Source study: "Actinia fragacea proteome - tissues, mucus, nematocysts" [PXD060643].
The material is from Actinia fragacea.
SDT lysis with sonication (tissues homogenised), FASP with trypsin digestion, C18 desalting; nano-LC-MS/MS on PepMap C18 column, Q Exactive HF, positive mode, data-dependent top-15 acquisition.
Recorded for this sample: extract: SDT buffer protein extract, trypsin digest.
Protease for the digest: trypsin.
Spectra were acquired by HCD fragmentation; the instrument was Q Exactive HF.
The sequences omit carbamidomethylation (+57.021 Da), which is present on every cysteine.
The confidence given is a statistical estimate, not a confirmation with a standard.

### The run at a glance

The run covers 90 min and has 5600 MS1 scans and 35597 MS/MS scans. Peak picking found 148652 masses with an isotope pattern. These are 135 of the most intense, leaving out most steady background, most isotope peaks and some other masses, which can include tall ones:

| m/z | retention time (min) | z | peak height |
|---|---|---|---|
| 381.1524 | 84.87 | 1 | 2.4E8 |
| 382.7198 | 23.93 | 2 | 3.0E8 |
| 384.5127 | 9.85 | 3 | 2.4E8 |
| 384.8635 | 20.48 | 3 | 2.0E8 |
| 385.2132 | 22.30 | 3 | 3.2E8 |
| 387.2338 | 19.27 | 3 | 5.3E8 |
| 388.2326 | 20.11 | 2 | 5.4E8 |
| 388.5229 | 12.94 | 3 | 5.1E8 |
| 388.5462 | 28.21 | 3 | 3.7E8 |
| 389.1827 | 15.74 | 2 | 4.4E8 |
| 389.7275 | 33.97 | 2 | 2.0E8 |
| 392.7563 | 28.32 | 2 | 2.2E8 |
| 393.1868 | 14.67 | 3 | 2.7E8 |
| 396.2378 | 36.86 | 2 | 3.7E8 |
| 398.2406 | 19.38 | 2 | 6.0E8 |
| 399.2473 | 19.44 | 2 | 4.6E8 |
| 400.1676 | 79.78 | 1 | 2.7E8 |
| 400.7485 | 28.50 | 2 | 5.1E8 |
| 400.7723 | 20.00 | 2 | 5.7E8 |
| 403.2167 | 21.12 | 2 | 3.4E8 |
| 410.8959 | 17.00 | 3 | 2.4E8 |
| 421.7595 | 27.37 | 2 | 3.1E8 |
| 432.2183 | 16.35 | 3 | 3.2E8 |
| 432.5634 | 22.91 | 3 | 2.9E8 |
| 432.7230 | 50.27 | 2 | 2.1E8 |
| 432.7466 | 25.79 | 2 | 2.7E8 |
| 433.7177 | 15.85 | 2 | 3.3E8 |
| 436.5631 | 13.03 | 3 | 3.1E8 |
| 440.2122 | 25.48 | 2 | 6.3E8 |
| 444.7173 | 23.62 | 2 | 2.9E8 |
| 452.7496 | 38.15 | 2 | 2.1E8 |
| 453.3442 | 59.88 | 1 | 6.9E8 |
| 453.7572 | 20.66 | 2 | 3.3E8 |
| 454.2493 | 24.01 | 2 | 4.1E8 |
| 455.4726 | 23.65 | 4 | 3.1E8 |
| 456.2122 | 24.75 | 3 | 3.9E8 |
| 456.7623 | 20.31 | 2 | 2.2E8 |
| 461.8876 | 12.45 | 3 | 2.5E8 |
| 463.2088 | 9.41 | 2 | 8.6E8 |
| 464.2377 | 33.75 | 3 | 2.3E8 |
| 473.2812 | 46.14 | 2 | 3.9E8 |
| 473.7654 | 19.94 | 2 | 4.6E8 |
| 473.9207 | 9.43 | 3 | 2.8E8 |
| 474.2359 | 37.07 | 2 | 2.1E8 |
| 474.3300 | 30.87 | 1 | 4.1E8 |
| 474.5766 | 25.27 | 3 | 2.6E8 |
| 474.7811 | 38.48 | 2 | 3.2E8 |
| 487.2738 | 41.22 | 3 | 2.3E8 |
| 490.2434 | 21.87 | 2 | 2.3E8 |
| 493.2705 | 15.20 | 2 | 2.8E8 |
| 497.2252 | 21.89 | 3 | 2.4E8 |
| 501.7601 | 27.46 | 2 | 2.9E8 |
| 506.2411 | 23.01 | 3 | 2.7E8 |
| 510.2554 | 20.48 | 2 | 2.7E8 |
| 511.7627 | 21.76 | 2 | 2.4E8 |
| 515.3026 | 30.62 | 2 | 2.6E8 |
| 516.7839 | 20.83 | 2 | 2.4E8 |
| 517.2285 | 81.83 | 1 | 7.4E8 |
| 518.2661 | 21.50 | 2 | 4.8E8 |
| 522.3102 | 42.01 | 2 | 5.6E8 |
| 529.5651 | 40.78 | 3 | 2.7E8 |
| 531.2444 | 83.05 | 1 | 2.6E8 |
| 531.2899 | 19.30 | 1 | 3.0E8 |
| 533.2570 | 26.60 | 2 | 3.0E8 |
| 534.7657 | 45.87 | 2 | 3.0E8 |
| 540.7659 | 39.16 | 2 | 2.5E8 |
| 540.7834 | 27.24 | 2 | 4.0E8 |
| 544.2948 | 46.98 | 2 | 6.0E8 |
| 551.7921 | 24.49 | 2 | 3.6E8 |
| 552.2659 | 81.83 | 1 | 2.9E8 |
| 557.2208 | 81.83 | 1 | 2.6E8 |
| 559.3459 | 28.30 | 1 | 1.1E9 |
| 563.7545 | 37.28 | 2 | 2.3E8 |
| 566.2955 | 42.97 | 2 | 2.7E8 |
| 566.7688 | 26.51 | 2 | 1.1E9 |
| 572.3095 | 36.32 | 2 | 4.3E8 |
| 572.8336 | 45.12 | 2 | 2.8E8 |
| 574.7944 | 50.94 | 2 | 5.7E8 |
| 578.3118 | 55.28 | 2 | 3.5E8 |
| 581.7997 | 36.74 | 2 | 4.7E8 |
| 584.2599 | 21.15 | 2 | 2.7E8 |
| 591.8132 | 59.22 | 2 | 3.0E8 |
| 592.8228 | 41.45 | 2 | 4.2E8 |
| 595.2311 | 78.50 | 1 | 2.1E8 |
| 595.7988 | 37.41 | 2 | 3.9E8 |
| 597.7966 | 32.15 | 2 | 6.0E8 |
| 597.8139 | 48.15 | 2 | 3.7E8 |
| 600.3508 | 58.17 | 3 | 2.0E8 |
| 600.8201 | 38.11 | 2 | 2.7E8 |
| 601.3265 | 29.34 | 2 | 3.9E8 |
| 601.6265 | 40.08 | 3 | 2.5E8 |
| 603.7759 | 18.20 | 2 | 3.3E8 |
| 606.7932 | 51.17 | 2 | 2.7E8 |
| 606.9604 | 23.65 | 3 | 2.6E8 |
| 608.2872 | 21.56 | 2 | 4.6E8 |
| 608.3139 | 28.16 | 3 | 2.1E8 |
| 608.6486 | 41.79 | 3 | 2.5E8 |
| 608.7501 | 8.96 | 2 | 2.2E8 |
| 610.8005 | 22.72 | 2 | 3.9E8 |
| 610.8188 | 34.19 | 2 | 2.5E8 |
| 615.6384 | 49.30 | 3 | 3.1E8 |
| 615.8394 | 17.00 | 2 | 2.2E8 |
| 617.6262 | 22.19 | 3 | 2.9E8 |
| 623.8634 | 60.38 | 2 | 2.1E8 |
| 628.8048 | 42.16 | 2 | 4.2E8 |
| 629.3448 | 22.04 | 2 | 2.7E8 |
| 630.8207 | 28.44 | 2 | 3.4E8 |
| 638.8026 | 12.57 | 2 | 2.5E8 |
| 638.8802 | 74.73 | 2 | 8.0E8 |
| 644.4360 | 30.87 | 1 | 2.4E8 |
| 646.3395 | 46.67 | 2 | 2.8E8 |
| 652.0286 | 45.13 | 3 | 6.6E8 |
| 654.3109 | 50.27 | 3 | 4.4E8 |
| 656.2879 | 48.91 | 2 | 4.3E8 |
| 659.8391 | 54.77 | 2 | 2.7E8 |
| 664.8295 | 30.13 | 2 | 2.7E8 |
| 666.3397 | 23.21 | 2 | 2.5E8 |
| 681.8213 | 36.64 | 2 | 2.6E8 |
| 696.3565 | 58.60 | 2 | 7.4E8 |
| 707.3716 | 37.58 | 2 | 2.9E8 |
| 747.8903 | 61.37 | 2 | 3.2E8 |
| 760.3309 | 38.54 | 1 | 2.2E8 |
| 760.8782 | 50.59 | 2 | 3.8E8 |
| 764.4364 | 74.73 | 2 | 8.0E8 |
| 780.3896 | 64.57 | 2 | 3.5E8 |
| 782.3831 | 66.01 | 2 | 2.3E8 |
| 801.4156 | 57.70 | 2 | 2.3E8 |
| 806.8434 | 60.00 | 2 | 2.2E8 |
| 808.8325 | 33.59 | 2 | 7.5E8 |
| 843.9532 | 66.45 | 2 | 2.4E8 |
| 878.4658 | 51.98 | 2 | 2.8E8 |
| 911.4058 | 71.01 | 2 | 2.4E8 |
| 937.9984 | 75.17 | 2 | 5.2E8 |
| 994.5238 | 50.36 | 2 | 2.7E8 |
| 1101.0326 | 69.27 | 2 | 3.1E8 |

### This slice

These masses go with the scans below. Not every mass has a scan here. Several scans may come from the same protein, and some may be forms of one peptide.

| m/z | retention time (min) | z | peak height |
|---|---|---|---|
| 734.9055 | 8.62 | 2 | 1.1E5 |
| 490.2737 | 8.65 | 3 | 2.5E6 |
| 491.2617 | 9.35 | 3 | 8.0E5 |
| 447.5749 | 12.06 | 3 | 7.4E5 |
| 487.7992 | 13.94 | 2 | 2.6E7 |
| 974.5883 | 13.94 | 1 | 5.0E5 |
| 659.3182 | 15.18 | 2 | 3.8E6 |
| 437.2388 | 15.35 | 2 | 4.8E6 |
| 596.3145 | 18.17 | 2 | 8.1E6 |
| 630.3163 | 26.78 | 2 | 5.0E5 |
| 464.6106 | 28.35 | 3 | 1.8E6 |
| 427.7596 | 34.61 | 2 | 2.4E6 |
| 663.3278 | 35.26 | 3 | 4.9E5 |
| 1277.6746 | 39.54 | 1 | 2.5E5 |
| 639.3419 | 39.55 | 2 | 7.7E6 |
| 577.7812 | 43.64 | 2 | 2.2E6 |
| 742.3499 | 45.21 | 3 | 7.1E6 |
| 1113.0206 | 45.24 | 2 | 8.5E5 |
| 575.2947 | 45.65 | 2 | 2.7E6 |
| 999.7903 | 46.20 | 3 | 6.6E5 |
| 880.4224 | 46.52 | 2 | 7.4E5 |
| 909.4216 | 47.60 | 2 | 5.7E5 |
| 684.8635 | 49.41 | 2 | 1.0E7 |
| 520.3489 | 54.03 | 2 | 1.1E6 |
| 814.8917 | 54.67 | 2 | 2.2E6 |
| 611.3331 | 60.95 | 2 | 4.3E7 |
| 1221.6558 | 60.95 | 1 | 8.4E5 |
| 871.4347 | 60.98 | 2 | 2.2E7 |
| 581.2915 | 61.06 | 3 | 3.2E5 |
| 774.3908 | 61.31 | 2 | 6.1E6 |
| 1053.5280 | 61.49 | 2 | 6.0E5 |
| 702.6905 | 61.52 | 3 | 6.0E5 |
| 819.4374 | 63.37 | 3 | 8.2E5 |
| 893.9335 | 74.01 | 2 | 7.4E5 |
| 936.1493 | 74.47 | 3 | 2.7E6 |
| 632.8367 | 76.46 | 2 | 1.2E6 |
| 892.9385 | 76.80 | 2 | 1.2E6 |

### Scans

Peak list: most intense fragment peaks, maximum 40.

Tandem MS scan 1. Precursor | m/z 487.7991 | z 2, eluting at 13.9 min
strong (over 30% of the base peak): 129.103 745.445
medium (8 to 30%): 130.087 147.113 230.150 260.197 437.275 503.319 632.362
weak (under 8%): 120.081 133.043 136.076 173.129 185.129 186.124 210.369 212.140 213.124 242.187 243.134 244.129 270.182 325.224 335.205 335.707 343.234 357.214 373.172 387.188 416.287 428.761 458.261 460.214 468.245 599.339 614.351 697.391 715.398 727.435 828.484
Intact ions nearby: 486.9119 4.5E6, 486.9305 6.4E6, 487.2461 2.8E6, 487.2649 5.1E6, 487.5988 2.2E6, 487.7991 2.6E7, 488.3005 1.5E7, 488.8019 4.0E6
ID: TKLESGVIK (99%)
Protein: Endothelin-converting enzyme 1-like (LOC116293591, A0A6P8HMF6, Actinia tenebrosa)
Interpreted peaks: 129.10 y1-H2O, 130.09 y1-NH3, 147.11 y1, 212.14 b2-H2O, 213.12 b2-NH3, 230.15 b2, 242.19 y2-H2O, 243.13 LE internal, 244.13 SGV internal, 260.20 y2, 270.18 GVI internal, 325.22 b3-H2O, 343.23 b3, 357.21 SGVI internal, 373.17 ESGV internal, 387.19 LESG internal, 416.29 y4, 428.76 y8-NH3 2+, 437.28 y8 2+, 458.26 KLES internal, 503.32 y5, 614.35 y6-H2O, 632.36 y6, 697.39 b7-H2O, 715.40 b7, 727.44 y7-H2O, 745.45 y7, 828.48 b8

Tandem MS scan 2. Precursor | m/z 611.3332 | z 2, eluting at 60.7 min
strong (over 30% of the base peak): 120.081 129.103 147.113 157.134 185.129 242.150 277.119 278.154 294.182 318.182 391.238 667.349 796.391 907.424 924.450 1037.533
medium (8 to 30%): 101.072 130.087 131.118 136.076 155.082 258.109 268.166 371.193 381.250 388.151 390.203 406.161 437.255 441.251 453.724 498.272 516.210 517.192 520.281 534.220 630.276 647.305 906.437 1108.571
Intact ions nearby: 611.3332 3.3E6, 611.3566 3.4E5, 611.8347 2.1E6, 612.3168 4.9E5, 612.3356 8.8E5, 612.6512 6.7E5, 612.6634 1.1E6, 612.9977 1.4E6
ID: LAIQEFEIMK (99%)
Protein: Death-associated protein kinase 3-like (LOC116288077, A0A6P8H5A6, Actinia tenebrosa)
Interpreted peaks: 101.07 imm Q, 120.08 imm F, 129.10 y1-H2O, 130.09 y1-NH3, 147.11 y1, 157.13 a2, 185.13 b2, 242.15 IQ internal, 258.11 QE internal, 277.12 EF internal, 278.15 y2, 371.19 IQE internal, 388.15 EFE-H2O internal, 390.20 FEI internal, 391.24 y3, 406.16 EFE internal, 453.72 y7-H2O 2+, 520.28 y4, 534.22 QEFE internal, 667.35 y5, 796.39 y6, 906.44 y7-H2O, 907.42 y7-NH3, 924.45 y7, 1037.53 y8, 1108.57 y9

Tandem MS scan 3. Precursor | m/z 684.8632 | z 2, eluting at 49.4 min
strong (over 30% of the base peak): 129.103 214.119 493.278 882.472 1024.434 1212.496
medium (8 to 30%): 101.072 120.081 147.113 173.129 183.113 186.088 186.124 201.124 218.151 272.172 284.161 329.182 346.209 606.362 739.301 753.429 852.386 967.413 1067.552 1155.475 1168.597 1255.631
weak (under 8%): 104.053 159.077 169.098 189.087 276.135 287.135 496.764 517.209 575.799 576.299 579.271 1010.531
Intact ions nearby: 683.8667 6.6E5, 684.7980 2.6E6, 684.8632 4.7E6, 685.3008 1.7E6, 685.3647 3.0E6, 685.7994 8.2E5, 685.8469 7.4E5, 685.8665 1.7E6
ID: ISTGQEFLFQAK (99%)
Protein: Spectrin beta chain (LOC116290061, A0A6P8HCV3, Actinia tenebrosa)
Interpreted peaks: 101.07 imm Q, 120.08 imm F, 129.10 y1-H2O, 147.11 y1, 159.08 TG internal, 173.13 a2, 183.11 b2-H2O, 186.09 GQ internal, 189.09 ST internal, 201.12 b2, 218.15 y2, 276.14 FQ internal, 284.16 b3-H2O, 287.14 TGQ internal, 329.18 y3-NH3, 346.21 y3, 493.28 y4, 496.76 y8-H2O 2+, 575.80 y10-H2O 2+, 576.30 y10-H2O 2+ 13C, 606.36 y5, 753.43 y6, 882.47 y7, 1010.53 y8, 1067.55 y9, 1168.60 y10, 1255.63 y11

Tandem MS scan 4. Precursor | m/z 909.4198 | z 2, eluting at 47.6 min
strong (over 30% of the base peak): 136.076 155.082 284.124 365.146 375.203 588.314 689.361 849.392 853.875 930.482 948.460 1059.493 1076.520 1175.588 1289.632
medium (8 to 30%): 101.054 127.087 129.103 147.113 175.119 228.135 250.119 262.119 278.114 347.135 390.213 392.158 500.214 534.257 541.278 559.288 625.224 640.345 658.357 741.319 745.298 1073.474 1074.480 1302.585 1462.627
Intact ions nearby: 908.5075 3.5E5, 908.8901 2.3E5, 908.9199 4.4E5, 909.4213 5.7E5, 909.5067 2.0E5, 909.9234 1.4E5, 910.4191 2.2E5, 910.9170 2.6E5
ID: YSNYNVQVCTPTGWK at M+1 (99%)
Protein: Uncharacterized protein LOC116299945 isoform X1 (LOC116299945, A0A6P8I8Y7, Actinia tenebrosa)
Interpreted peaks: 129.10 y1-H2O, 136.08 imm Y, 147.11 y1, 228.14 VQ internal, 250.12 NY-CO internal, 278.11 NY internal, 347.14 b3-H2O, 365.15 b3, 390.21 y3, 392.16 NYN internal, 588.31 y5, 625.22 b5-NH3, 689.36 y6, 741.32 b6, 849.39 y7, 948.46 y8, 1059.49 y9-NH3, 1076.52 y9, 1175.59 y10, 1289.63 y11

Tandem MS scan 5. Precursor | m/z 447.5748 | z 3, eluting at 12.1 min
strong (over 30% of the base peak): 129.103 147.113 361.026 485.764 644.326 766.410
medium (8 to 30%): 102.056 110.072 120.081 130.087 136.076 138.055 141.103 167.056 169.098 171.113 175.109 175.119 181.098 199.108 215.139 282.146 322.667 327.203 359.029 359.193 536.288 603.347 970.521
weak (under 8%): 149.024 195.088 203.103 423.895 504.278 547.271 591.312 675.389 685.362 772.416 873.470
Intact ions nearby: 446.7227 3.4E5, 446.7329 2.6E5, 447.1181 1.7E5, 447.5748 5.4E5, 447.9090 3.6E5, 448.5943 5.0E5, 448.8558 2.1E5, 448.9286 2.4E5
ID: APTTPTKPSTPDK (99%)
Protein: Spectrin beta chain (LOC116290061, A0A6P8HCV3, Actinia tenebrosa)
Interpreted peaks: 129.10 y1-H2O, 130.09 y1-NH3, 141.10 a2, 147.11 y1, 169.10 b2, 322.67 y6 2+, 327.20 PTK internal, 359.19 y3, 423.90 y12 3+, 485.76 y9 2+, 536.29 y10 2+, 547.27 y5, 644.33 y6, 772.42 y7, 873.47 y8, 970.52 y9

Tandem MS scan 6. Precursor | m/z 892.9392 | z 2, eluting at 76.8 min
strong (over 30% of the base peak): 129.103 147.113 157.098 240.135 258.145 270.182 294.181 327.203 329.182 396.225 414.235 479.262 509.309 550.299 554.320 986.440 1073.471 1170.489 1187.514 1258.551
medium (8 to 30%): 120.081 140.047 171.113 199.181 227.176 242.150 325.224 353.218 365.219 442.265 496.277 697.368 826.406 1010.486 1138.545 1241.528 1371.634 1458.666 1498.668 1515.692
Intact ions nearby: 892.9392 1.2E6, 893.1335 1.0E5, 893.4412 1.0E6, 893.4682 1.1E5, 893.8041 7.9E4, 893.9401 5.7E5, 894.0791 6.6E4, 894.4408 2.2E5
ID: [+43.0058]-IIGSLANSCEFANAFK (90%)
Protein: Endothelin-converting enzyme 1-like (LOC116293591, A0A6P8HMF6, Actinia tenebrosa)
Interpreted peaks: 120.08 imm F, 129.10 a1, 147.11 y1, 157.10 b1, 171.11 IG internal, 240.14 IGS-H2O internal, 258.15 IGS internal, 270.18 b2, 294.18 y2, 327.20 b3, 329.18 GSLA internal, 365.22 y3, 396.23 b4-H2O, 414.24 b4, 479.26 y4, 509.31 b5-H2O, 550.30 y5, 697.37 y6, 826.41 y7, 986.44 y8, 1073.47 y9, 1170.49 y10-NH3, 1187.51 y10, 1241.53 y11-NH3, 1258.55 y11, 1371.63 y12, 1458.67 y13, 1498.67 y14-NH3, 1515.69 y14

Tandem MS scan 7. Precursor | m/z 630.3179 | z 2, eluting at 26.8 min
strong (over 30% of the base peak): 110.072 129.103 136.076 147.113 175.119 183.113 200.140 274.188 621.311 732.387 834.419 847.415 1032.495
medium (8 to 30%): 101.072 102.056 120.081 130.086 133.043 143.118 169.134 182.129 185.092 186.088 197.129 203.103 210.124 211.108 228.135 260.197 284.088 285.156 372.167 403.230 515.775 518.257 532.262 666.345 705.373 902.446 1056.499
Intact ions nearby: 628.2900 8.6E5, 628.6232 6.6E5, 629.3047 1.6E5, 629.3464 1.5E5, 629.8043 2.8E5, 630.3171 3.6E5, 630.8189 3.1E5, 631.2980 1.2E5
ID: QVGQDTIDEVR (99%)
Protein: Spliceosome-associated protein CWC15 homolog (LOC116302500, A0A6P8IM34, Actinia tenebrosa)
Interpreted peaks: 101.07 a1, 102.06 imm E, 175.12 y1, 186.09 GQ internal, 200.14 a2, 210.12 b2-H2O, 211.11 b2-NH3, 228.14 b2, 274.19 y2, 285.16 b3, 403.23 y3, 518.26 y4, 621.31 prec-H2O 2+, 732.39 y6, 847.42 y7, 1032.50 y9

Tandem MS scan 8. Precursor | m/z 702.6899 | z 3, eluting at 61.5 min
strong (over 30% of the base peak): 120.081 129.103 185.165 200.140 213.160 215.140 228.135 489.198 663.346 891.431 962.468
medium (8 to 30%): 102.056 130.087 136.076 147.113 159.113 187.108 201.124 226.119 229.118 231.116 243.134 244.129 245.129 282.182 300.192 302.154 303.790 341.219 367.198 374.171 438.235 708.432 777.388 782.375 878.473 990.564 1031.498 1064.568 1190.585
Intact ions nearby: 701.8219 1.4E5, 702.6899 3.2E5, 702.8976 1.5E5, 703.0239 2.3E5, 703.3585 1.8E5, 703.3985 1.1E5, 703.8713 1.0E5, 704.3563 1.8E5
ID: VISVGSPFEDLANNPQAGYK (99%)
Protein: Alanine--tRNA ligase (LOC116300691, A0A6P8IFK1, Actinia tenebrosa)
Interpreted peaks: 102.06 imm E, 120.08 imm F, 129.10 y1-H2O, 130.09 y1-NH3, 136.08 imm Y, 147.11 y1, 159.11 SV-CO internal, 185.17 a2, 187.11 SV internal, 201.12 IS internal, 213.16 b2, 226.12 PQ internal, 229.12 DL internal, 244.13 SVG internal, 245.13 PF internal, 282.18 b3-H2O, 300.19 b3, 367.20 y3, 374.17 PFE internal, 438.24 y4, 489.20 PFED internal, 663.35 y6, 777.39 y7, 782.38 y14 2+, 891.43 y8, 962.47 y9, 1031.50 b10, 1190.59 y11

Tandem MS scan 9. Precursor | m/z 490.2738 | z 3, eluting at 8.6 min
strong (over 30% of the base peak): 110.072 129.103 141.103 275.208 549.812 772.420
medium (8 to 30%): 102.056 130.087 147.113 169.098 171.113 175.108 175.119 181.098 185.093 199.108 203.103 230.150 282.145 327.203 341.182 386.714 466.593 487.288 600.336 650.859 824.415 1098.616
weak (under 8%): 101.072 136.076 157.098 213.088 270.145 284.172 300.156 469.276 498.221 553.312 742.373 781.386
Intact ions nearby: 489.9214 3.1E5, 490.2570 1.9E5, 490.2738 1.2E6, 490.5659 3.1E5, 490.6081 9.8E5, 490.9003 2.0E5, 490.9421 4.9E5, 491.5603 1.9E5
Relative to scan 5, this peptide measures about 128.10 Da heavier. The peaks in common include scan 5's b2 and y1. Shifted by that mass, divided by the ion's charge: scan 5's y3 to 487.29 (y4 here), y6 to 772.42 (y7 here), y6 2+ to 386.71 (y7 2+ here), y9 to 1098.62 (y10 here), y9 2+ to 549.81 (y10 2+ here).
ID: APTTPTKPSTPDKK (99%)
Protein: Spectrin beta chain (LOC116290061, A0A6P8HCV3, Actinia tenebrosa)
Interpreted peaks: 129.10 y1-H2O, 130.09 y1-NH3, 141.10 a2, 147.11 y1, 157.10 PS-CO internal, 169.10 b2, 171.11 PT-CO internal, 175.11 TT-CO internal, 181.10 PT-H2O internal, 185.09 PS internal, 199.11 PT internal, 203.10 TT internal, 213.09 PD internal, 230.15 TK internal, 270.15 b3, 275.21 y2, 282.15 PTT-H2O internal, 300.16 PTT internal, 327.20 PTK internal, 341.18 PDK internal, 386.71 y7 2+, 466.59 y13 3+, 469.28 y4-H2O, 487.29 y4, 498.22 PSTPD internal, 549.81 y10 2+, 600.34 y11 2+, 650.86 y12 2+, 772.42 y7, 1098.62 y10

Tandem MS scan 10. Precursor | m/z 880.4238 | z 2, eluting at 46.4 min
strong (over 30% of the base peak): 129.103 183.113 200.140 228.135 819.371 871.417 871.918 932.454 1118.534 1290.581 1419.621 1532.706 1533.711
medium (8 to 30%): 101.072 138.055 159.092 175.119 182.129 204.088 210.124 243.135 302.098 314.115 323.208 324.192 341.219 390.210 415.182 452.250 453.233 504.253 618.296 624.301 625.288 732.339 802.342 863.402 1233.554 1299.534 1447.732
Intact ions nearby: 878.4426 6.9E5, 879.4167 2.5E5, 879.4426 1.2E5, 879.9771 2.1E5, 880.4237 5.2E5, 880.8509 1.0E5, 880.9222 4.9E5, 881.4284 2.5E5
ID: QVLEGDWLSNNNSQR (99%)
Protein: Death-associated protein kinase 3-like (LOC116288077, A0A6P8H5A6, Actinia tenebrosa)
Interpreted peaks: 101.07 a1, 159.09 imm W, 175.12 y1, 200.14 a2, 210.12 b2-H2O, 228.14 b2, 243.14 LE internal, 302.10 EGD internal, 323.21 b3-H2O, 324.19 b3-NH3, 341.22 b3, 390.21 y3, 415.18 LEGD internal, 452.25 b4-H2O, 453.23 b4-NH3, 504.25 y4, 618.30 y5, 624.30 b6-H2O, 625.29 b6-NH3, 732.34 y6, 802.34 y7-NH3, 819.37 y7, 871.42 prec-H2O 2+, 871.92 prec-H2O 2+ 13C, 932.45 y8, 1118.53 y9, 1233.55 y10, 1290.58 y11, 1419.62 y12, 1532.71 y13, 1533.71 y13 13C

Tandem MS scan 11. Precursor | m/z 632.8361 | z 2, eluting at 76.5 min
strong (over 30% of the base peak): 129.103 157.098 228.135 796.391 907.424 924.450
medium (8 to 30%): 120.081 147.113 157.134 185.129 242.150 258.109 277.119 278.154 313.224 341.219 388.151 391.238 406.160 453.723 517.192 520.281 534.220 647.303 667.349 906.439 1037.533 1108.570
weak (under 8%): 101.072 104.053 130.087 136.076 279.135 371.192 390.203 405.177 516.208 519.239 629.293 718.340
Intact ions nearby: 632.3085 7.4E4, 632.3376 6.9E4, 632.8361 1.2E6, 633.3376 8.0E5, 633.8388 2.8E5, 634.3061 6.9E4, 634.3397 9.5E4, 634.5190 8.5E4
Relative to scan 2, this peptide measures about 43.01 Da heavier. The peaks in common include that scan's y2, y3, y4, y5, y6, y7, y8 and y9. Moved by the same mass: that scan's b2 to 228.14.
ID: [+43.0058]-LAIQEFEIMK (90%)
Protein: Death-associated protein kinase 3-like (LOC116288077, A0A6P8H5A6, Actinia tenebrosa)
Interpreted peaks: 101.07 imm Q, 104.05 imm M, 120.08 imm F, 129.10 a1, 130.09 y1-NH3, 147.11 y1, 157.10 b1, 157.13 AI-CO internal, 185.13 AI internal, 228.14 b2, 242.15 IQ internal, 258.11 QE internal, 277.12 EF internal, 278.15 y2, 313.22 a3, 341.22 b3, 371.19 IQE internal, 388.15 EFE-H2O internal, 390.20 FEI internal, 391.24 y3, 405.18 QEF internal, 406.16 EFE internal, 453.72 y7-H2O 2+, 520.28 y4, 534.22 QEFE internal, 667.35 y5, 796.39 y6, 906.44 y7-H2O, 907.42 y7-NH3, 924.45 y7, 1037.53 y8, 1108.57 y9

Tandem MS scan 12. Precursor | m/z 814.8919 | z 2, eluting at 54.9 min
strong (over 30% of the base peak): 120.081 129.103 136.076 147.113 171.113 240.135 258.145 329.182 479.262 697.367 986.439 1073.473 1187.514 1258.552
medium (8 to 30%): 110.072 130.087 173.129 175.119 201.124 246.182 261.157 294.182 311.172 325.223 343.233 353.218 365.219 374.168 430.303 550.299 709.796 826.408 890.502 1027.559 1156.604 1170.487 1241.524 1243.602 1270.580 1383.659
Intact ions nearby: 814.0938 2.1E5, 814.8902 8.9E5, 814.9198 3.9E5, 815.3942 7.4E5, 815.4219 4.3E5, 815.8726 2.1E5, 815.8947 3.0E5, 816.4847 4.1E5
Compared with scan 6, the neutral mass is about 156.09 Da lighter. Shared peaks include scan 6's y4, y5, y6, y7, y8, y9, y10 and y11. Shifted by that mass: scan 6's b3 to 171.11 (b2 here), b4 to 258.15 (b3 here).
ID: IGSLANSCEFANAFK (99%)
Protein: Endothelin-converting enzyme 1-like (LOC116293591, A0A6P8HMF6, Actinia tenebrosa)
Interpreted peaks: 120.08 imm F, 129.10 y1-H2O, 130.09 y1-NH3, 147.11 y1, 171.11 b2, 173.13 SL-CO internal, 201.12 SL internal, 240.14 b3-H2O, 258.15 b3, 294.18 y2, 329.18 GSLA internal, 353.22 b4-H2O, 365.22 y3, 479.26 y4, 550.30 y5, 697.37 y6, 826.41 y7, 986.44 y8, 1073.47 y9, 1170.49 y10-NH3, 1187.51 y10, 1241.52 y11-NH3, 1258.55 y11

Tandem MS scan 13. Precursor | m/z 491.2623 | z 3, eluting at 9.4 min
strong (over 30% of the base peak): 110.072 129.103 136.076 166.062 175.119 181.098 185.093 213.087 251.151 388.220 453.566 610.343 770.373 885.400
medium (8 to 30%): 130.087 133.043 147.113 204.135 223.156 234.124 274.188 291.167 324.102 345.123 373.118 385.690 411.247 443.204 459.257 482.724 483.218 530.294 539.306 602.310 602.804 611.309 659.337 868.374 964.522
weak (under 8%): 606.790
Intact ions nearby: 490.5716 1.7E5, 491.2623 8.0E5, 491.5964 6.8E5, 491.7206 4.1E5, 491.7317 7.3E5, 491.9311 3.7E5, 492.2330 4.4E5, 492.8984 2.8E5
ID: IHQETGVRPYSGK (90%)
Protein: Alanine--tRNA ligase (LOC116300691, A0A6P8IFK1, Actinia tenebrosa)
Interpreted peaks: 110.07 imm H, 129.10 y1-H2O, 130.09 y1-NH3, 136.08 imm Y, 147.11 y1, 204.14 y2, 223.16 a2, 251.15 b2, 291.17 y3, 453.57 y12 3+, 602.31 y11-H2O 2+, 602.80 y11-NH3 2+, 964.52 y9

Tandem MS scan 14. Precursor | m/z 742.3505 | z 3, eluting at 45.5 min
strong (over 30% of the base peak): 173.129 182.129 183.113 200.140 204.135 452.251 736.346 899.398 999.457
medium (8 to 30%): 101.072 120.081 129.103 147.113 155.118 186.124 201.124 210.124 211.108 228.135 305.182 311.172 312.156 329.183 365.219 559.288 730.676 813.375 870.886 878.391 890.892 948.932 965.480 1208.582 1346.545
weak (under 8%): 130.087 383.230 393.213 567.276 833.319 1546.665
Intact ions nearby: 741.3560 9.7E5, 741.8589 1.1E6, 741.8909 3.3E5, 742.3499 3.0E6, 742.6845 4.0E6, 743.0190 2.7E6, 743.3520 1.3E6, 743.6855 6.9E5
ID: QVTVGDCNTERPGMIDFTGK (99%)
Protein: Acyl-CoA-binding protein-like (LOC116298362, A0A6P8I5E6, Actinia tenebrosa)
Interpreted peaks: 101.07 a1, 120.08 imm F, 129.10 y1-H2O, 130.09 y1-NH3, 147.11 y1, 173.13 VT-CO internal, 183.11 VT-H2O internal, 186.12 y2-H2O, 200.14 a2, 201.12 VT internal, 204.14 y2, 210.12 b2-H2O, 211.11 b2-NH3, 228.14 b2, 305.18 y3, 311.17 b3-H2O, 312.16 b3-NH3, 329.18 b3, 452.25 y4, 567.28 y5, 736.35 prec-H2O 3+, 813.38 y14 2+, 870.89 y15 2+, 878.39 b16-H2O 2+, 890.89 y16-NH3 2+, 899.40 y16 2+, 948.93 y17 2+, 965.48 y9, 999.46 y18 2+

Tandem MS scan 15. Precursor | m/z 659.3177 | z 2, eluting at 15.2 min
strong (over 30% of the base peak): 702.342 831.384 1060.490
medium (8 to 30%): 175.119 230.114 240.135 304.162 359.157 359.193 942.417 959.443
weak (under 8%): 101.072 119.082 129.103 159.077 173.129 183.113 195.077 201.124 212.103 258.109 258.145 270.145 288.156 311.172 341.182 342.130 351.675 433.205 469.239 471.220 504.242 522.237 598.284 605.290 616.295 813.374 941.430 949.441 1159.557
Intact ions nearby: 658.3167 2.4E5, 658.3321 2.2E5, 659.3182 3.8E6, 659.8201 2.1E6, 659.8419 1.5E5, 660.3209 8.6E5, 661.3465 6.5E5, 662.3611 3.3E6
ID: ASVTQEPTAEER (99%)
Protein: Spectrin beta chain (LOC116290061, A0A6P8HCV3, Actinia tenebrosa)
Interpreted peaks: 101.07 imm Q, 159.08 b2, 173.13 VT-CO internal, 175.12 y1, 183.11 VT-H2O internal, 201.12 VT internal, 212.10 TQ-H2O internal, 230.11 TQ internal, 240.14 b3-H2O, 258.11 QE internal, 258.15 b3, 270.15 PTA internal, 288.16 SVT internal, 304.16 y2, 341.18 b4-H2O, 351.68 y6 2+, 359.16 TQE internal, 359.19 b4, 433.21 y3, 469.24 b5-H2O, 471.22 y8-H2O 2+, 504.24 y4, 522.24 y9-NH3 2+, 598.28 b6-H2O, 605.29 y5, 616.30 b6, 702.34 y6, 813.37 y7-H2O, 831.38 y7, 941.43 y8-H2O, 942.42 y8-NH3, 959.44 y8, 1060.49 y9, 1159.56 y10

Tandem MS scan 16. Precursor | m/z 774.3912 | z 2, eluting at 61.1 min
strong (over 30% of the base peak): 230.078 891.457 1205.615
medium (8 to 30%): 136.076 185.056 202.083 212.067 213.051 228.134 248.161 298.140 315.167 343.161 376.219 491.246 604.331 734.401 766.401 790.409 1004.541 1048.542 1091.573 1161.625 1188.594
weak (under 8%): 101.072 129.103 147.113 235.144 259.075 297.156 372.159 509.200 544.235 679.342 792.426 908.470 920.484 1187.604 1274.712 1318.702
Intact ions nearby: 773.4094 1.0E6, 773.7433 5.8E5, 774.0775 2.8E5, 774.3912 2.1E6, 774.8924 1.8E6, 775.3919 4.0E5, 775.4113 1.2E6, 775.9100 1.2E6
ID: DNINSLTWIDGATK (99%)
Protein: Endothelin-converting enzyme 1-like (LOC116293591, A0A6P8HMF6, Actinia tenebrosa)
Interpreted peaks: 129.10 y1-H2O, 147.11 y1, 202.08 a2, 212.07 b2-H2O, 213.05 b2-NH3, 228.13 NI internal, 230.08 b2, 248.16 y2, 315.17 a3, 343.16 b3, 376.22 y4, 491.25 y5, 544.24 b5, 604.33 y6, 790.41 y7, 891.46 y8, 1004.54 y9, 1091.57 y10, 1187.60 y11-H2O, 1188.59 y11-NH3, 1205.62 y11, 1318.70 y12

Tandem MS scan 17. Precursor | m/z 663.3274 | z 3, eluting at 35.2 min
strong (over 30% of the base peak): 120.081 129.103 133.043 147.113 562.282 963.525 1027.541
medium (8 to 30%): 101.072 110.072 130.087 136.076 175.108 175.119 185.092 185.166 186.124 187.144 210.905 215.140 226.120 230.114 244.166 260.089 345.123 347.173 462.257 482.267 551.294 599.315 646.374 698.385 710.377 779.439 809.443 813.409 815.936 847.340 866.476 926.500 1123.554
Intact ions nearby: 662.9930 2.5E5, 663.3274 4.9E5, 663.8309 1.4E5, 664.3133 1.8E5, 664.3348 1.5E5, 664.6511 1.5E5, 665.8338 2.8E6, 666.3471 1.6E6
ID: GKDSASDDAITLDVHSIDK at M+1 (99%)
Protein: Alanine--tRNA ligase (LOC116300691, A0A6P8IFK1, Actinia tenebrosa)
Interpreted peaks: 110.07 imm H, 129.10 y1-H2O, 130.09 y1-NH3, 147.11 y1, 186.12 b2, 230.11 b5 2+, 462.26 y4, 599.32 y5, 698.39 y6, 813.41 y7, 847.34 b9, 926.50 y8, 1027.54 y9

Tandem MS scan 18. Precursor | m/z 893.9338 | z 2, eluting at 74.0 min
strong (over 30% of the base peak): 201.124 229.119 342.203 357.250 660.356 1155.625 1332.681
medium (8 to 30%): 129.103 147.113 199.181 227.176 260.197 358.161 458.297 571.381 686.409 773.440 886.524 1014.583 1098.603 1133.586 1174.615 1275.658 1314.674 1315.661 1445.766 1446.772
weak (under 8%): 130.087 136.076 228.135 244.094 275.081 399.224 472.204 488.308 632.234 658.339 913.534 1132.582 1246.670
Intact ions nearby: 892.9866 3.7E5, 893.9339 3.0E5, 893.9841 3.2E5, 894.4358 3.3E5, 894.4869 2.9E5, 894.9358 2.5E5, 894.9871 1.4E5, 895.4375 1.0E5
ID: DLENCGPDLLGDDLLK (99%)
Protein: Peroxin-19 (LOC116295306, A0A6P8HUJ7, Actinia tenebrosa)
Interpreted peaks: 129.10 y1-H2O, 130.09 y1-NH3, 147.11 y1, 199.18 LL-CO internal, 201.12 a2, 227.18 LL internal, 229.12 b2, 244.09 EN internal, 260.20 y2, 275.08 NC internal, 342.20 DLL internal, 358.16 b3, 399.22 DLLG internal, 472.20 b4, 488.31 y4, 632.23 b5, 660.36 y6, 773.44 y7, 886.52 y8, 1098.60 y10, 1155.63 y11, 1315.66 y12

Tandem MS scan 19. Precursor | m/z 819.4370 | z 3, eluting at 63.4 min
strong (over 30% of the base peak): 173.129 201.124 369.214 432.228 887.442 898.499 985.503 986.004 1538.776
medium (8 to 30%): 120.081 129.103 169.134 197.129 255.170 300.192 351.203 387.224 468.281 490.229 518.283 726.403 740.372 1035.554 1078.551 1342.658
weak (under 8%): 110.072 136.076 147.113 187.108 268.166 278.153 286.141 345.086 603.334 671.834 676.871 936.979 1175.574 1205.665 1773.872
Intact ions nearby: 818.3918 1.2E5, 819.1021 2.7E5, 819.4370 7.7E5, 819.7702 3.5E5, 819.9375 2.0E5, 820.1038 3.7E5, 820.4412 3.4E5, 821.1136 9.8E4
ID: SLVSVPVPVYCRPLNLNDPGMK at M+1 (90%)
Protein: C-Jun-amino-terminal kinase-interacting protein 4-like (LOC116296064, A0A6P8I4P9, Actinia tenebrosa)
Interpreted peaks: 129.10 y1-H2O, 136.08 imm Y, 147.11 y1, 169.13 VP-CO internal, 173.13 a2, 187.11 VS internal, 197.13 VP internal, 201.12 b2, 278.15 y2, 300.19 b3, 369.21 b4-H2O, 387.22 b4, 432.23 y4, 468.28 b5-H2O, 887.44 y15 2+, 936.98 y16 2+, 985.50 y17 2+, 986.00 y17 2+ 13C, 1078.55 y19 2+, 1773.87 y15

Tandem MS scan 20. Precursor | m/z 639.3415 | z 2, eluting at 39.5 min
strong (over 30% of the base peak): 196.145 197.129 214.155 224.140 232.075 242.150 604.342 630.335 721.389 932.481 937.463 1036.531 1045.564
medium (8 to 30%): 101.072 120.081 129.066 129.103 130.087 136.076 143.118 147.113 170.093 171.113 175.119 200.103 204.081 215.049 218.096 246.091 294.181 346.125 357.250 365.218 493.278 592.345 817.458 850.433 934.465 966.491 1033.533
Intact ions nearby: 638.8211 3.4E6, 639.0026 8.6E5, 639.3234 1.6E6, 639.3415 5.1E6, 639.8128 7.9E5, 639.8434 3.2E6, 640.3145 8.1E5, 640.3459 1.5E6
ID: QIVSEEVQAFK (99%)
Protein: Endothelin-converting enzyme 1-like (LOC116293591, A0A6P8HMF6, Actinia tenebrosa)
Interpreted peaks: 101.07 a1, 120.08 imm F, 129.10 y1-H2O, 130.09 y1-NH3, 147.11 y1, 200.10 QA internal, 214.16 a2, 224.14 b2-H2O, 242.15 b2, 294.18 y2, 346.13 SEE internal, 365.22 y3, 493.28 y4, 592.35 y5, 630.34 prec-H2O 2+, 721.39 y6, 850.43 y7, 937.46 y8, 966.49 b9-H2O, 1036.53 y9

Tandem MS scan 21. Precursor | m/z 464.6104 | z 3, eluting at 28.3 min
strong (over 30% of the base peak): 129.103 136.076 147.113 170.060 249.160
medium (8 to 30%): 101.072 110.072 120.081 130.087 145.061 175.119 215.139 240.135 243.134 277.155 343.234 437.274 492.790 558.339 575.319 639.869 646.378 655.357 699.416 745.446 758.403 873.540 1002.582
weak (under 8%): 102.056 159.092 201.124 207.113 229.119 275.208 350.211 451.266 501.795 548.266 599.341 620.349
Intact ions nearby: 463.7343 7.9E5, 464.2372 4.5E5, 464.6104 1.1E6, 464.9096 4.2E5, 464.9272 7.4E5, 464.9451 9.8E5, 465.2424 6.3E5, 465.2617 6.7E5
ID: LYIEKVEELKK (99%)
Protein: Acyl-CoA-binding protein-like (LOC116298362, A0A6P8I5E6, Actinia tenebrosa)
Interpreted peaks: 102.06 imm E, 129.10 y1-H2O, 130.09 y1-NH3, 136.08 imm Y, 147.11 y1, 201.12 VE-CO internal, 215.14 IE-CO internal, 229.12 VE internal, 243.13 IE internal, 249.16 a2, 275.21 y2, 277.16 b2, 437.27 y7 2+, 492.79 y8-H2O 2+, 501.80 y8 2+, 558.34 y9 2+, 639.87 y10 2+, 646.38 y5, 745.45 y6, 873.54 y7, 1002.58 y8

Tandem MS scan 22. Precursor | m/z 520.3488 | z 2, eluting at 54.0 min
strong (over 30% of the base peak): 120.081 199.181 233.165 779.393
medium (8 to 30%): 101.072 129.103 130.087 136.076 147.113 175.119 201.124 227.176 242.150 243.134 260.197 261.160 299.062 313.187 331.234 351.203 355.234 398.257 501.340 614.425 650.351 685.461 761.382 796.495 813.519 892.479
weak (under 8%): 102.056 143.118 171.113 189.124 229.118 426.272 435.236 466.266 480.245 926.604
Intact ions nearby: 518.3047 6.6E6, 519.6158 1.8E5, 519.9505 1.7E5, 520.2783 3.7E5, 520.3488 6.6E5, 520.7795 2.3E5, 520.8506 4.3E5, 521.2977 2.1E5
ID: ILQAIGIALK (99%)
Protein: LOW QUALITY PROTEIN: 2-oxoglutarate-dependent dioxygenase htyE-like (LOC116293852, A0A6P8HQ31, Actinia tenebrosa)
Interpreted peaks: 101.07 imm Q, 129.10 y1-H2O, 130.09 y1-NH3, 147.11 y1, 199.18 a2, 227.18 b2, 242.15 AIG internal, 260.20 y2, 313.19 LQA internal, 331.23 y3, 355.23 b3, 426.27 b4, 501.34 y5, 614.43 y6, 685.46 y7, 796.50 y8-NH3, 813.52 y8, 926.60 y9

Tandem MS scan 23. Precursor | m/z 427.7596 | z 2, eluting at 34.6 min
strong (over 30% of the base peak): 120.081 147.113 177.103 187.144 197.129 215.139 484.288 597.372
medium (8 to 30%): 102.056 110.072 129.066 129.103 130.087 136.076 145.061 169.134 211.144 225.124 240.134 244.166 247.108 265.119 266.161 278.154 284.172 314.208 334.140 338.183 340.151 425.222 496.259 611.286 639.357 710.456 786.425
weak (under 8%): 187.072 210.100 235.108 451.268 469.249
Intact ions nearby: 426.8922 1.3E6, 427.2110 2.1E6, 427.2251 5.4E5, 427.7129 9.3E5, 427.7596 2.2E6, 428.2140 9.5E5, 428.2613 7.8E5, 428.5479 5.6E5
ID: [+43.0058]-TLLSIHK (30%) or [+43.0058]-TLISIHK (30%) or [+43.0058]-TLLSLHK (30%)
Protein: Endothelin-converting enzyme 1-like (LOC116293591, A0A6P8HMF6, Actinia tenebrosa)
Interpreted peaks under the best match: 110.07 imm H, 129.10 y1-H2O, 130.09 y1-NH3, 145.06 b1, 147.11 y1, 240.13 b2-H2O, 266.16 y2-H2O, 284.17 y2, 314.21 LLS internal, 338.18 SIH internal, 451.27 LSIH internal, 484.29 y4, 597.37 y5, 710.46 y6

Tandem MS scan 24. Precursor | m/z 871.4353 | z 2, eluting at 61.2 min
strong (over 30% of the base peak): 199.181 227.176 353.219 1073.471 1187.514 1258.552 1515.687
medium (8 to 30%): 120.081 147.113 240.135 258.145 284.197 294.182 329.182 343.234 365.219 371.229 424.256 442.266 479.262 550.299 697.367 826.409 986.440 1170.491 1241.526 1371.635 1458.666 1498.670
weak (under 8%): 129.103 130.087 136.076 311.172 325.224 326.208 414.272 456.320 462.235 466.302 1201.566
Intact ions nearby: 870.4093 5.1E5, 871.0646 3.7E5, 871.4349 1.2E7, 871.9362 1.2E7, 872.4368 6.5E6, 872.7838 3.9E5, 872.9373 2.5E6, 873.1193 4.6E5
Relative to scan 6, this peptide measures about 43.01 Da lighter. The peaks in common include scan 6's y7, y8, y9, y10, y11, y12, y13 and y14. Shifted by that mass: scan 6's b2 to 227.18, b3 to 284.20, b4 to 371.23.
ID: IIGSLANSCEFANAFK (99%)
Protein: Endothelin-converting enzyme 1-like (LOC116293591, A0A6P8HMF6, Actinia tenebrosa)
Interpreted peaks: 120.08 imm F, 129.10 y1-H2O, 130.09 y1-NH3, 147.11 y1, 199.18 a2, 227.18 b2, 240.14 IGS-H2O internal, 258.15 IGS internal, 284.20 b3, 294.18 y2, 329.18 GSLA internal, 343.23 a4, 353.22 b4-H2O, 365.22 y3, 371.23 b4, 462.24 y4-NH3, 466.30 b5-H2O, 479.26 y4, 550.30 y5, 697.37 y6, 826.41 y7, 986.44 y8, 1073.47 y9, 1170.49 y10-NH3, 1187.51 y10, 1241.53 y11-NH3, 1258.55 y11, 1371.64 y12, 1458.67 y13, 1498.67 y14-NH3, 1515.69 y14

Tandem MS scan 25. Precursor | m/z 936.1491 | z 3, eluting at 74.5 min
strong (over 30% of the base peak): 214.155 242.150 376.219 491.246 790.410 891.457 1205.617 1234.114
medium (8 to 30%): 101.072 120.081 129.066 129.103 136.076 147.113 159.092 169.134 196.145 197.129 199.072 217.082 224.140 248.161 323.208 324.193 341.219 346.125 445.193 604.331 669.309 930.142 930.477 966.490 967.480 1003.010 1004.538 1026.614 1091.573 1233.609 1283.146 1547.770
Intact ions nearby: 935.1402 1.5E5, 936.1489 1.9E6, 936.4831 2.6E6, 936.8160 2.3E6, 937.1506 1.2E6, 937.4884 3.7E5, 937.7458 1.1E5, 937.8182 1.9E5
Against scan 16, the neutral mass is about 1258.66 Da heavier. Recurring here: scan 16's y4, y5, y6, y7, y8, y9, y10 and y11.
ID: QIVSEEVQAFKDNINSLTWIDGATK (99%)
Protein: Endothelin-converting enzyme 1-like (LOC116293591, A0A6P8HMF6, Actinia tenebrosa)
Interpreted peaks: 101.07 a1, 120.08 imm F, 129.07 GA internal, 129.10 y1-H2O, 147.11 y1, 159.09 imm W, 199.07 SE-H2O internal, 214.16 a2, 217.08 SE internal, 224.14 b2-H2O, 242.15 b2, 248.16 y2, 323.21 b3-H2O, 324.19 b3-NH3, 341.22 b3, 346.13 SEE internal, 376.22 y4, 445.19 VSEE internal, 491.25 y5, 604.33 y6, 669.31 b6-NH3, 790.41 y7, 891.46 y8, 930.14 prec-H2O 3+, 930.48 prec-NH3 3+, 966.49 b9-H2O, 967.48 b9-NH3, 1003.01 y18-NH3 2+, 1004.54 y9, 1091.57 y10, 1205.62 y11, 1233.61 y22 2+, 1234.11 y22 2+ 13C, 1283.15 y23 2+, 1547.77 y14

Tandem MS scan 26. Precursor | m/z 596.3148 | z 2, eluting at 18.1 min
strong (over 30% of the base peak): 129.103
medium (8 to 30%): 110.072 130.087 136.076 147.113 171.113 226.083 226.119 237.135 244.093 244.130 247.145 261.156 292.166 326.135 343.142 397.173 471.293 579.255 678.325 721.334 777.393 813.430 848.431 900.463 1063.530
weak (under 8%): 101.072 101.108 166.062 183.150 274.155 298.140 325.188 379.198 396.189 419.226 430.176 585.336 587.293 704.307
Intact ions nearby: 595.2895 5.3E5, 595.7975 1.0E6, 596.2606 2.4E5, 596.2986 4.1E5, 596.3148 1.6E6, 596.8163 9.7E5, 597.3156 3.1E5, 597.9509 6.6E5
ID: KYSPMNPINK (99%)
Protein: Endothelin-converting enzyme 1-like (LOC116293591, A0A6P8HMF6, Actinia tenebrosa)
Interpreted peaks: 101.11 a1, 129.10 y1-H2O, 130.09 y1-NH3, 136.08 imm Y, 147.11 y1, 244.13 y2-NH3, 261.16 y2, 274.16 b2-H2O, 292.17 b2, 325.19 NPI internal, 343.14 PMN internal, 379.20 b3, 430.18 SPMN internal, 471.29 y4, 585.34 y5, 704.31 b6-NH3, 721.33 b6, 813.43 y7, 900.46 y8, 1063.53 y9

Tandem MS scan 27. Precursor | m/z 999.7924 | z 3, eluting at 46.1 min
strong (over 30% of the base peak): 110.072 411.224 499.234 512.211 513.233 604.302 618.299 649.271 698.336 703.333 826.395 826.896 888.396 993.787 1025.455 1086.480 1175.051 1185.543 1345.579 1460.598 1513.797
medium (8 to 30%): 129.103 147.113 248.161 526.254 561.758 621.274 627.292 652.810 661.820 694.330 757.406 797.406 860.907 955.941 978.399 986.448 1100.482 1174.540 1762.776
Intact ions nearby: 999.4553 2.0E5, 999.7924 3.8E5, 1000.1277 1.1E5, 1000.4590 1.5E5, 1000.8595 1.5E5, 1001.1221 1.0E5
ID: SASHEHPAAHPLSTLN[+0.9840]CVCEVATDYTK at M+1 (90%)
Protein: Spectrin beta chain (LOC116290061, A0A6P8HCV3, Actinia tenebrosa)
Interpreted peaks: 110.07 imm H, 129.10 y1-H2O, 147.11 y1, 248.16 y2, 411.22 y3, 512.21 b5, 513.23 b10 2+, 526.25 y4, 561.76 b11 2+, 618.30 b12 2+, 621.27 a6, 627.29 y5, 649.27 b6, 652.81 b13-H2O 2+, 661.82 b13 2+, 698.34 y6, 703.33 b14-H2O 2+, 797.41 y7, 826.40 b16 2+, 826.90 b16 2+ 13C, 888.40 b9, 955.94 b18 2+, 986.45 y17 2+, 993.79 prec-NH3 3+, 1025.46 b10, 1086.48 y9, 1100.48 b20 2+, 1174.54 y21 2+, 1175.05 y21 2+ 13C, 1185.54 y10, 1345.58 y11, 1460.60 y12

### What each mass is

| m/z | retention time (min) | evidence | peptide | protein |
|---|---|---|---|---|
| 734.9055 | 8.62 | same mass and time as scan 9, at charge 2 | APTTPTKPSTPDKK | Spectrin beta chain (A0A6P8HCV3) |
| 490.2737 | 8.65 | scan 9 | APTTPTKPSTPDKK | Spectrin beta chain (A0A6P8HCV3) |
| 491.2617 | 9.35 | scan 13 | IHQETGVRPYSGK | Alanine--tRNA ligase (A0A6P8IFK1) |
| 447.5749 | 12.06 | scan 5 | APTTPTKPSTPDK | Spectrin beta chain (A0A6P8HCV3) |
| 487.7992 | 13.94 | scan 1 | TKLESGVIK | Endothelin-converting enzyme 1-like (A0A6P8HMF6) |
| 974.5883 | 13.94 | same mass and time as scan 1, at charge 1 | TKLESGVIK | Endothelin-converting enzyme 1-like (A0A6P8HMF6) |
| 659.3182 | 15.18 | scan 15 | ASVTQEPTAEER | Spectrin beta chain (A0A6P8HCV3) |
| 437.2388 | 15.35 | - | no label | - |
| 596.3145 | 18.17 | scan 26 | KYSPMNPINK | Endothelin-converting enzyme 1-like (A0A6P8HMF6) |
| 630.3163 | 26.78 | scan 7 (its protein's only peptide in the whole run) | QVGQDTIDEVR | Spliceosome-associated protein CWC15 homolog (A0A6P8IM34) (rests on one peptide) |
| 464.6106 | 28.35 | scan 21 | LYIEKVEELKK | Acyl-CoA-binding protein-like (A0A6P8I5E6) |
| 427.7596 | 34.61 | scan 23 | [+43.0058]-TLLSIHK (I or L uncertain) | Endothelin-converting enzyme 1-like (A0A6P8HMF6) |
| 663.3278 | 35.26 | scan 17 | GKDSASDDAITLDVHSIDK at M+1 | Alanine--tRNA ligase (A0A6P8IFK1) |
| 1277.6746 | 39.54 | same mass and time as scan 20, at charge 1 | QIVSEEVQAFK | Endothelin-converting enzyme 1-like (A0A6P8HMF6) |
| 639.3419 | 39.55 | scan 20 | QIVSEEVQAFK | Endothelin-converting enzyme 1-like (A0A6P8HMF6) |
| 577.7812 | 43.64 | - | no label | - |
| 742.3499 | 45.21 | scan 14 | QVTVGDCNTERPGMIDFTGK | Acyl-CoA-binding protein-like (A0A6P8I5E6) |
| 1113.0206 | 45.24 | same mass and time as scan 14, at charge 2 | QVTVGDCNTERPGMIDFTGK | Acyl-CoA-binding protein-like (A0A6P8I5E6) |
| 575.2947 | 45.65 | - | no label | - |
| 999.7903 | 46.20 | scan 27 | SASHEHPAAHPLSTLN[+0.9840]CVCEVATDYTK at M+1 | Spectrin beta chain (A0A6P8HCV3) |
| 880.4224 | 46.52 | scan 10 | QVLEGDWLSNNNSQR | Death-associated protein kinase 3-like (A0A6P8H5A6) |
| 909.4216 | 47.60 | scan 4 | YSNYNVQVCTPTGWK at M+1 | Uncharacterized protein LOC116299945 isoform X1 (A0A6P8I8Y7) |
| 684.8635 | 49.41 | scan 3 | ISTGQEFLFQAK | Spectrin beta chain (A0A6P8HCV3) |
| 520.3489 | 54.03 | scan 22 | ILQAIGIALK | LOW QUALITY PROTEIN: 2-oxoglutarate-dependent dioxygenase htyE-like (A0A6P8HQ31) |
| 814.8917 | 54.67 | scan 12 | IGSLANSCEFANAFK | Endothelin-converting enzyme 1-like (A0A6P8HMF6) |
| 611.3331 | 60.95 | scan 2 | LAIQEFEIMK | Death-associated protein kinase 3-like (A0A6P8H5A6) |
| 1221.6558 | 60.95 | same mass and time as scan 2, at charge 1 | LAIQEFEIMK | Death-associated protein kinase 3-like (A0A6P8H5A6) |
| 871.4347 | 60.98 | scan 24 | IIGSLANSCEFANAFK | Endothelin-converting enzyme 1-like (A0A6P8HMF6) |
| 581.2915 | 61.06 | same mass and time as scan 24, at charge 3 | IIGSLANSCEFANAFK | Endothelin-converting enzyme 1-like (A0A6P8HMF6) |
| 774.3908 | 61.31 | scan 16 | DNINSLTWIDGATK | Endothelin-converting enzyme 1-like (A0A6P8HMF6) |
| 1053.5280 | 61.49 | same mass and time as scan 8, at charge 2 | VISVGSPFEDLANNPQAGYK | Alanine--tRNA ligase (A0A6P8IFK1) |
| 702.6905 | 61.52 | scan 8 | VISVGSPFEDLANNPQAGYK | Alanine--tRNA ligase (A0A6P8IFK1) |
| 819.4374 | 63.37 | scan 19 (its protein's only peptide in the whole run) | SLVSVPVPVYCRPLNLNDPGMK at M+1 | C-Jun-amino-terminal kinase-interacting protein 4-like (A0A6P8I4P9) (rests on one peptide) |
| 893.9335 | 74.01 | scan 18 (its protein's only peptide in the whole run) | DLENCGPDLLGDDLLK | Peroxin-19 (A0A6P8HUJ7) (rests on one peptide) |
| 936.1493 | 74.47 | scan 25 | QIVSEEVQAFKDNINSLTWIDGATK | Endothelin-converting enzyme 1-like (A0A6P8HMF6) |
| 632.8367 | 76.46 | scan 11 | [+43.0058]-LAIQEFEIMK | Death-associated protein kinase 3-like (A0A6P8H5A6) |
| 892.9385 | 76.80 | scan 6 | [+43.0058]-IIGSLANSCEFANAFK | Endothelin-converting enzyme 1-like (A0A6P8HMF6) |

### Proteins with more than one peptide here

- Scans 1, 6, 12, 16, 20, 23, 24, 25 and 26: 8 peptides of Endothelin-converting enzyme 1-like (LOC116293591, A0A6P8HMF6, Actinia tenebrosa). These scans cover residues 139-147, 206-212, 441-465, 704-719 and 722-731 of its 742 residues.
- Scans 2, 10 and 11: 2 peptides of Death-associated protein kinase 3-like (LOC116288077, A0A6P8H5A6, Actinia tenebrosa). These scans cover residues 65-74 and 270-284 of its 333 residues.
- Scans 3, 5, 9, 15 and 27: 5 peptides of Spectrin beta chain (LOC116290061, A0A6P8HCV3, Actinia tenebrosa). These scans cover residues 2204-2215, 2267-2293, 2302-2313 and 2331-2344 of its 2363 residues.
- Scans 8, 13 and 17: 3 peptides of Alanine--tRNA ligase (LOC116300691, A0A6P8IFK1, Actinia tenebrosa). These scans cover residues 301-313, 484-502 and 725-744 of its 996 residues.
- Scans 14 and 21: 2 peptides of Acyl-CoA-binding protein-like (LOC116298362, A0A6P8I5E6, Actinia tenebrosa). These scans cover residues 33-52 and 72-82 of its 87 residues.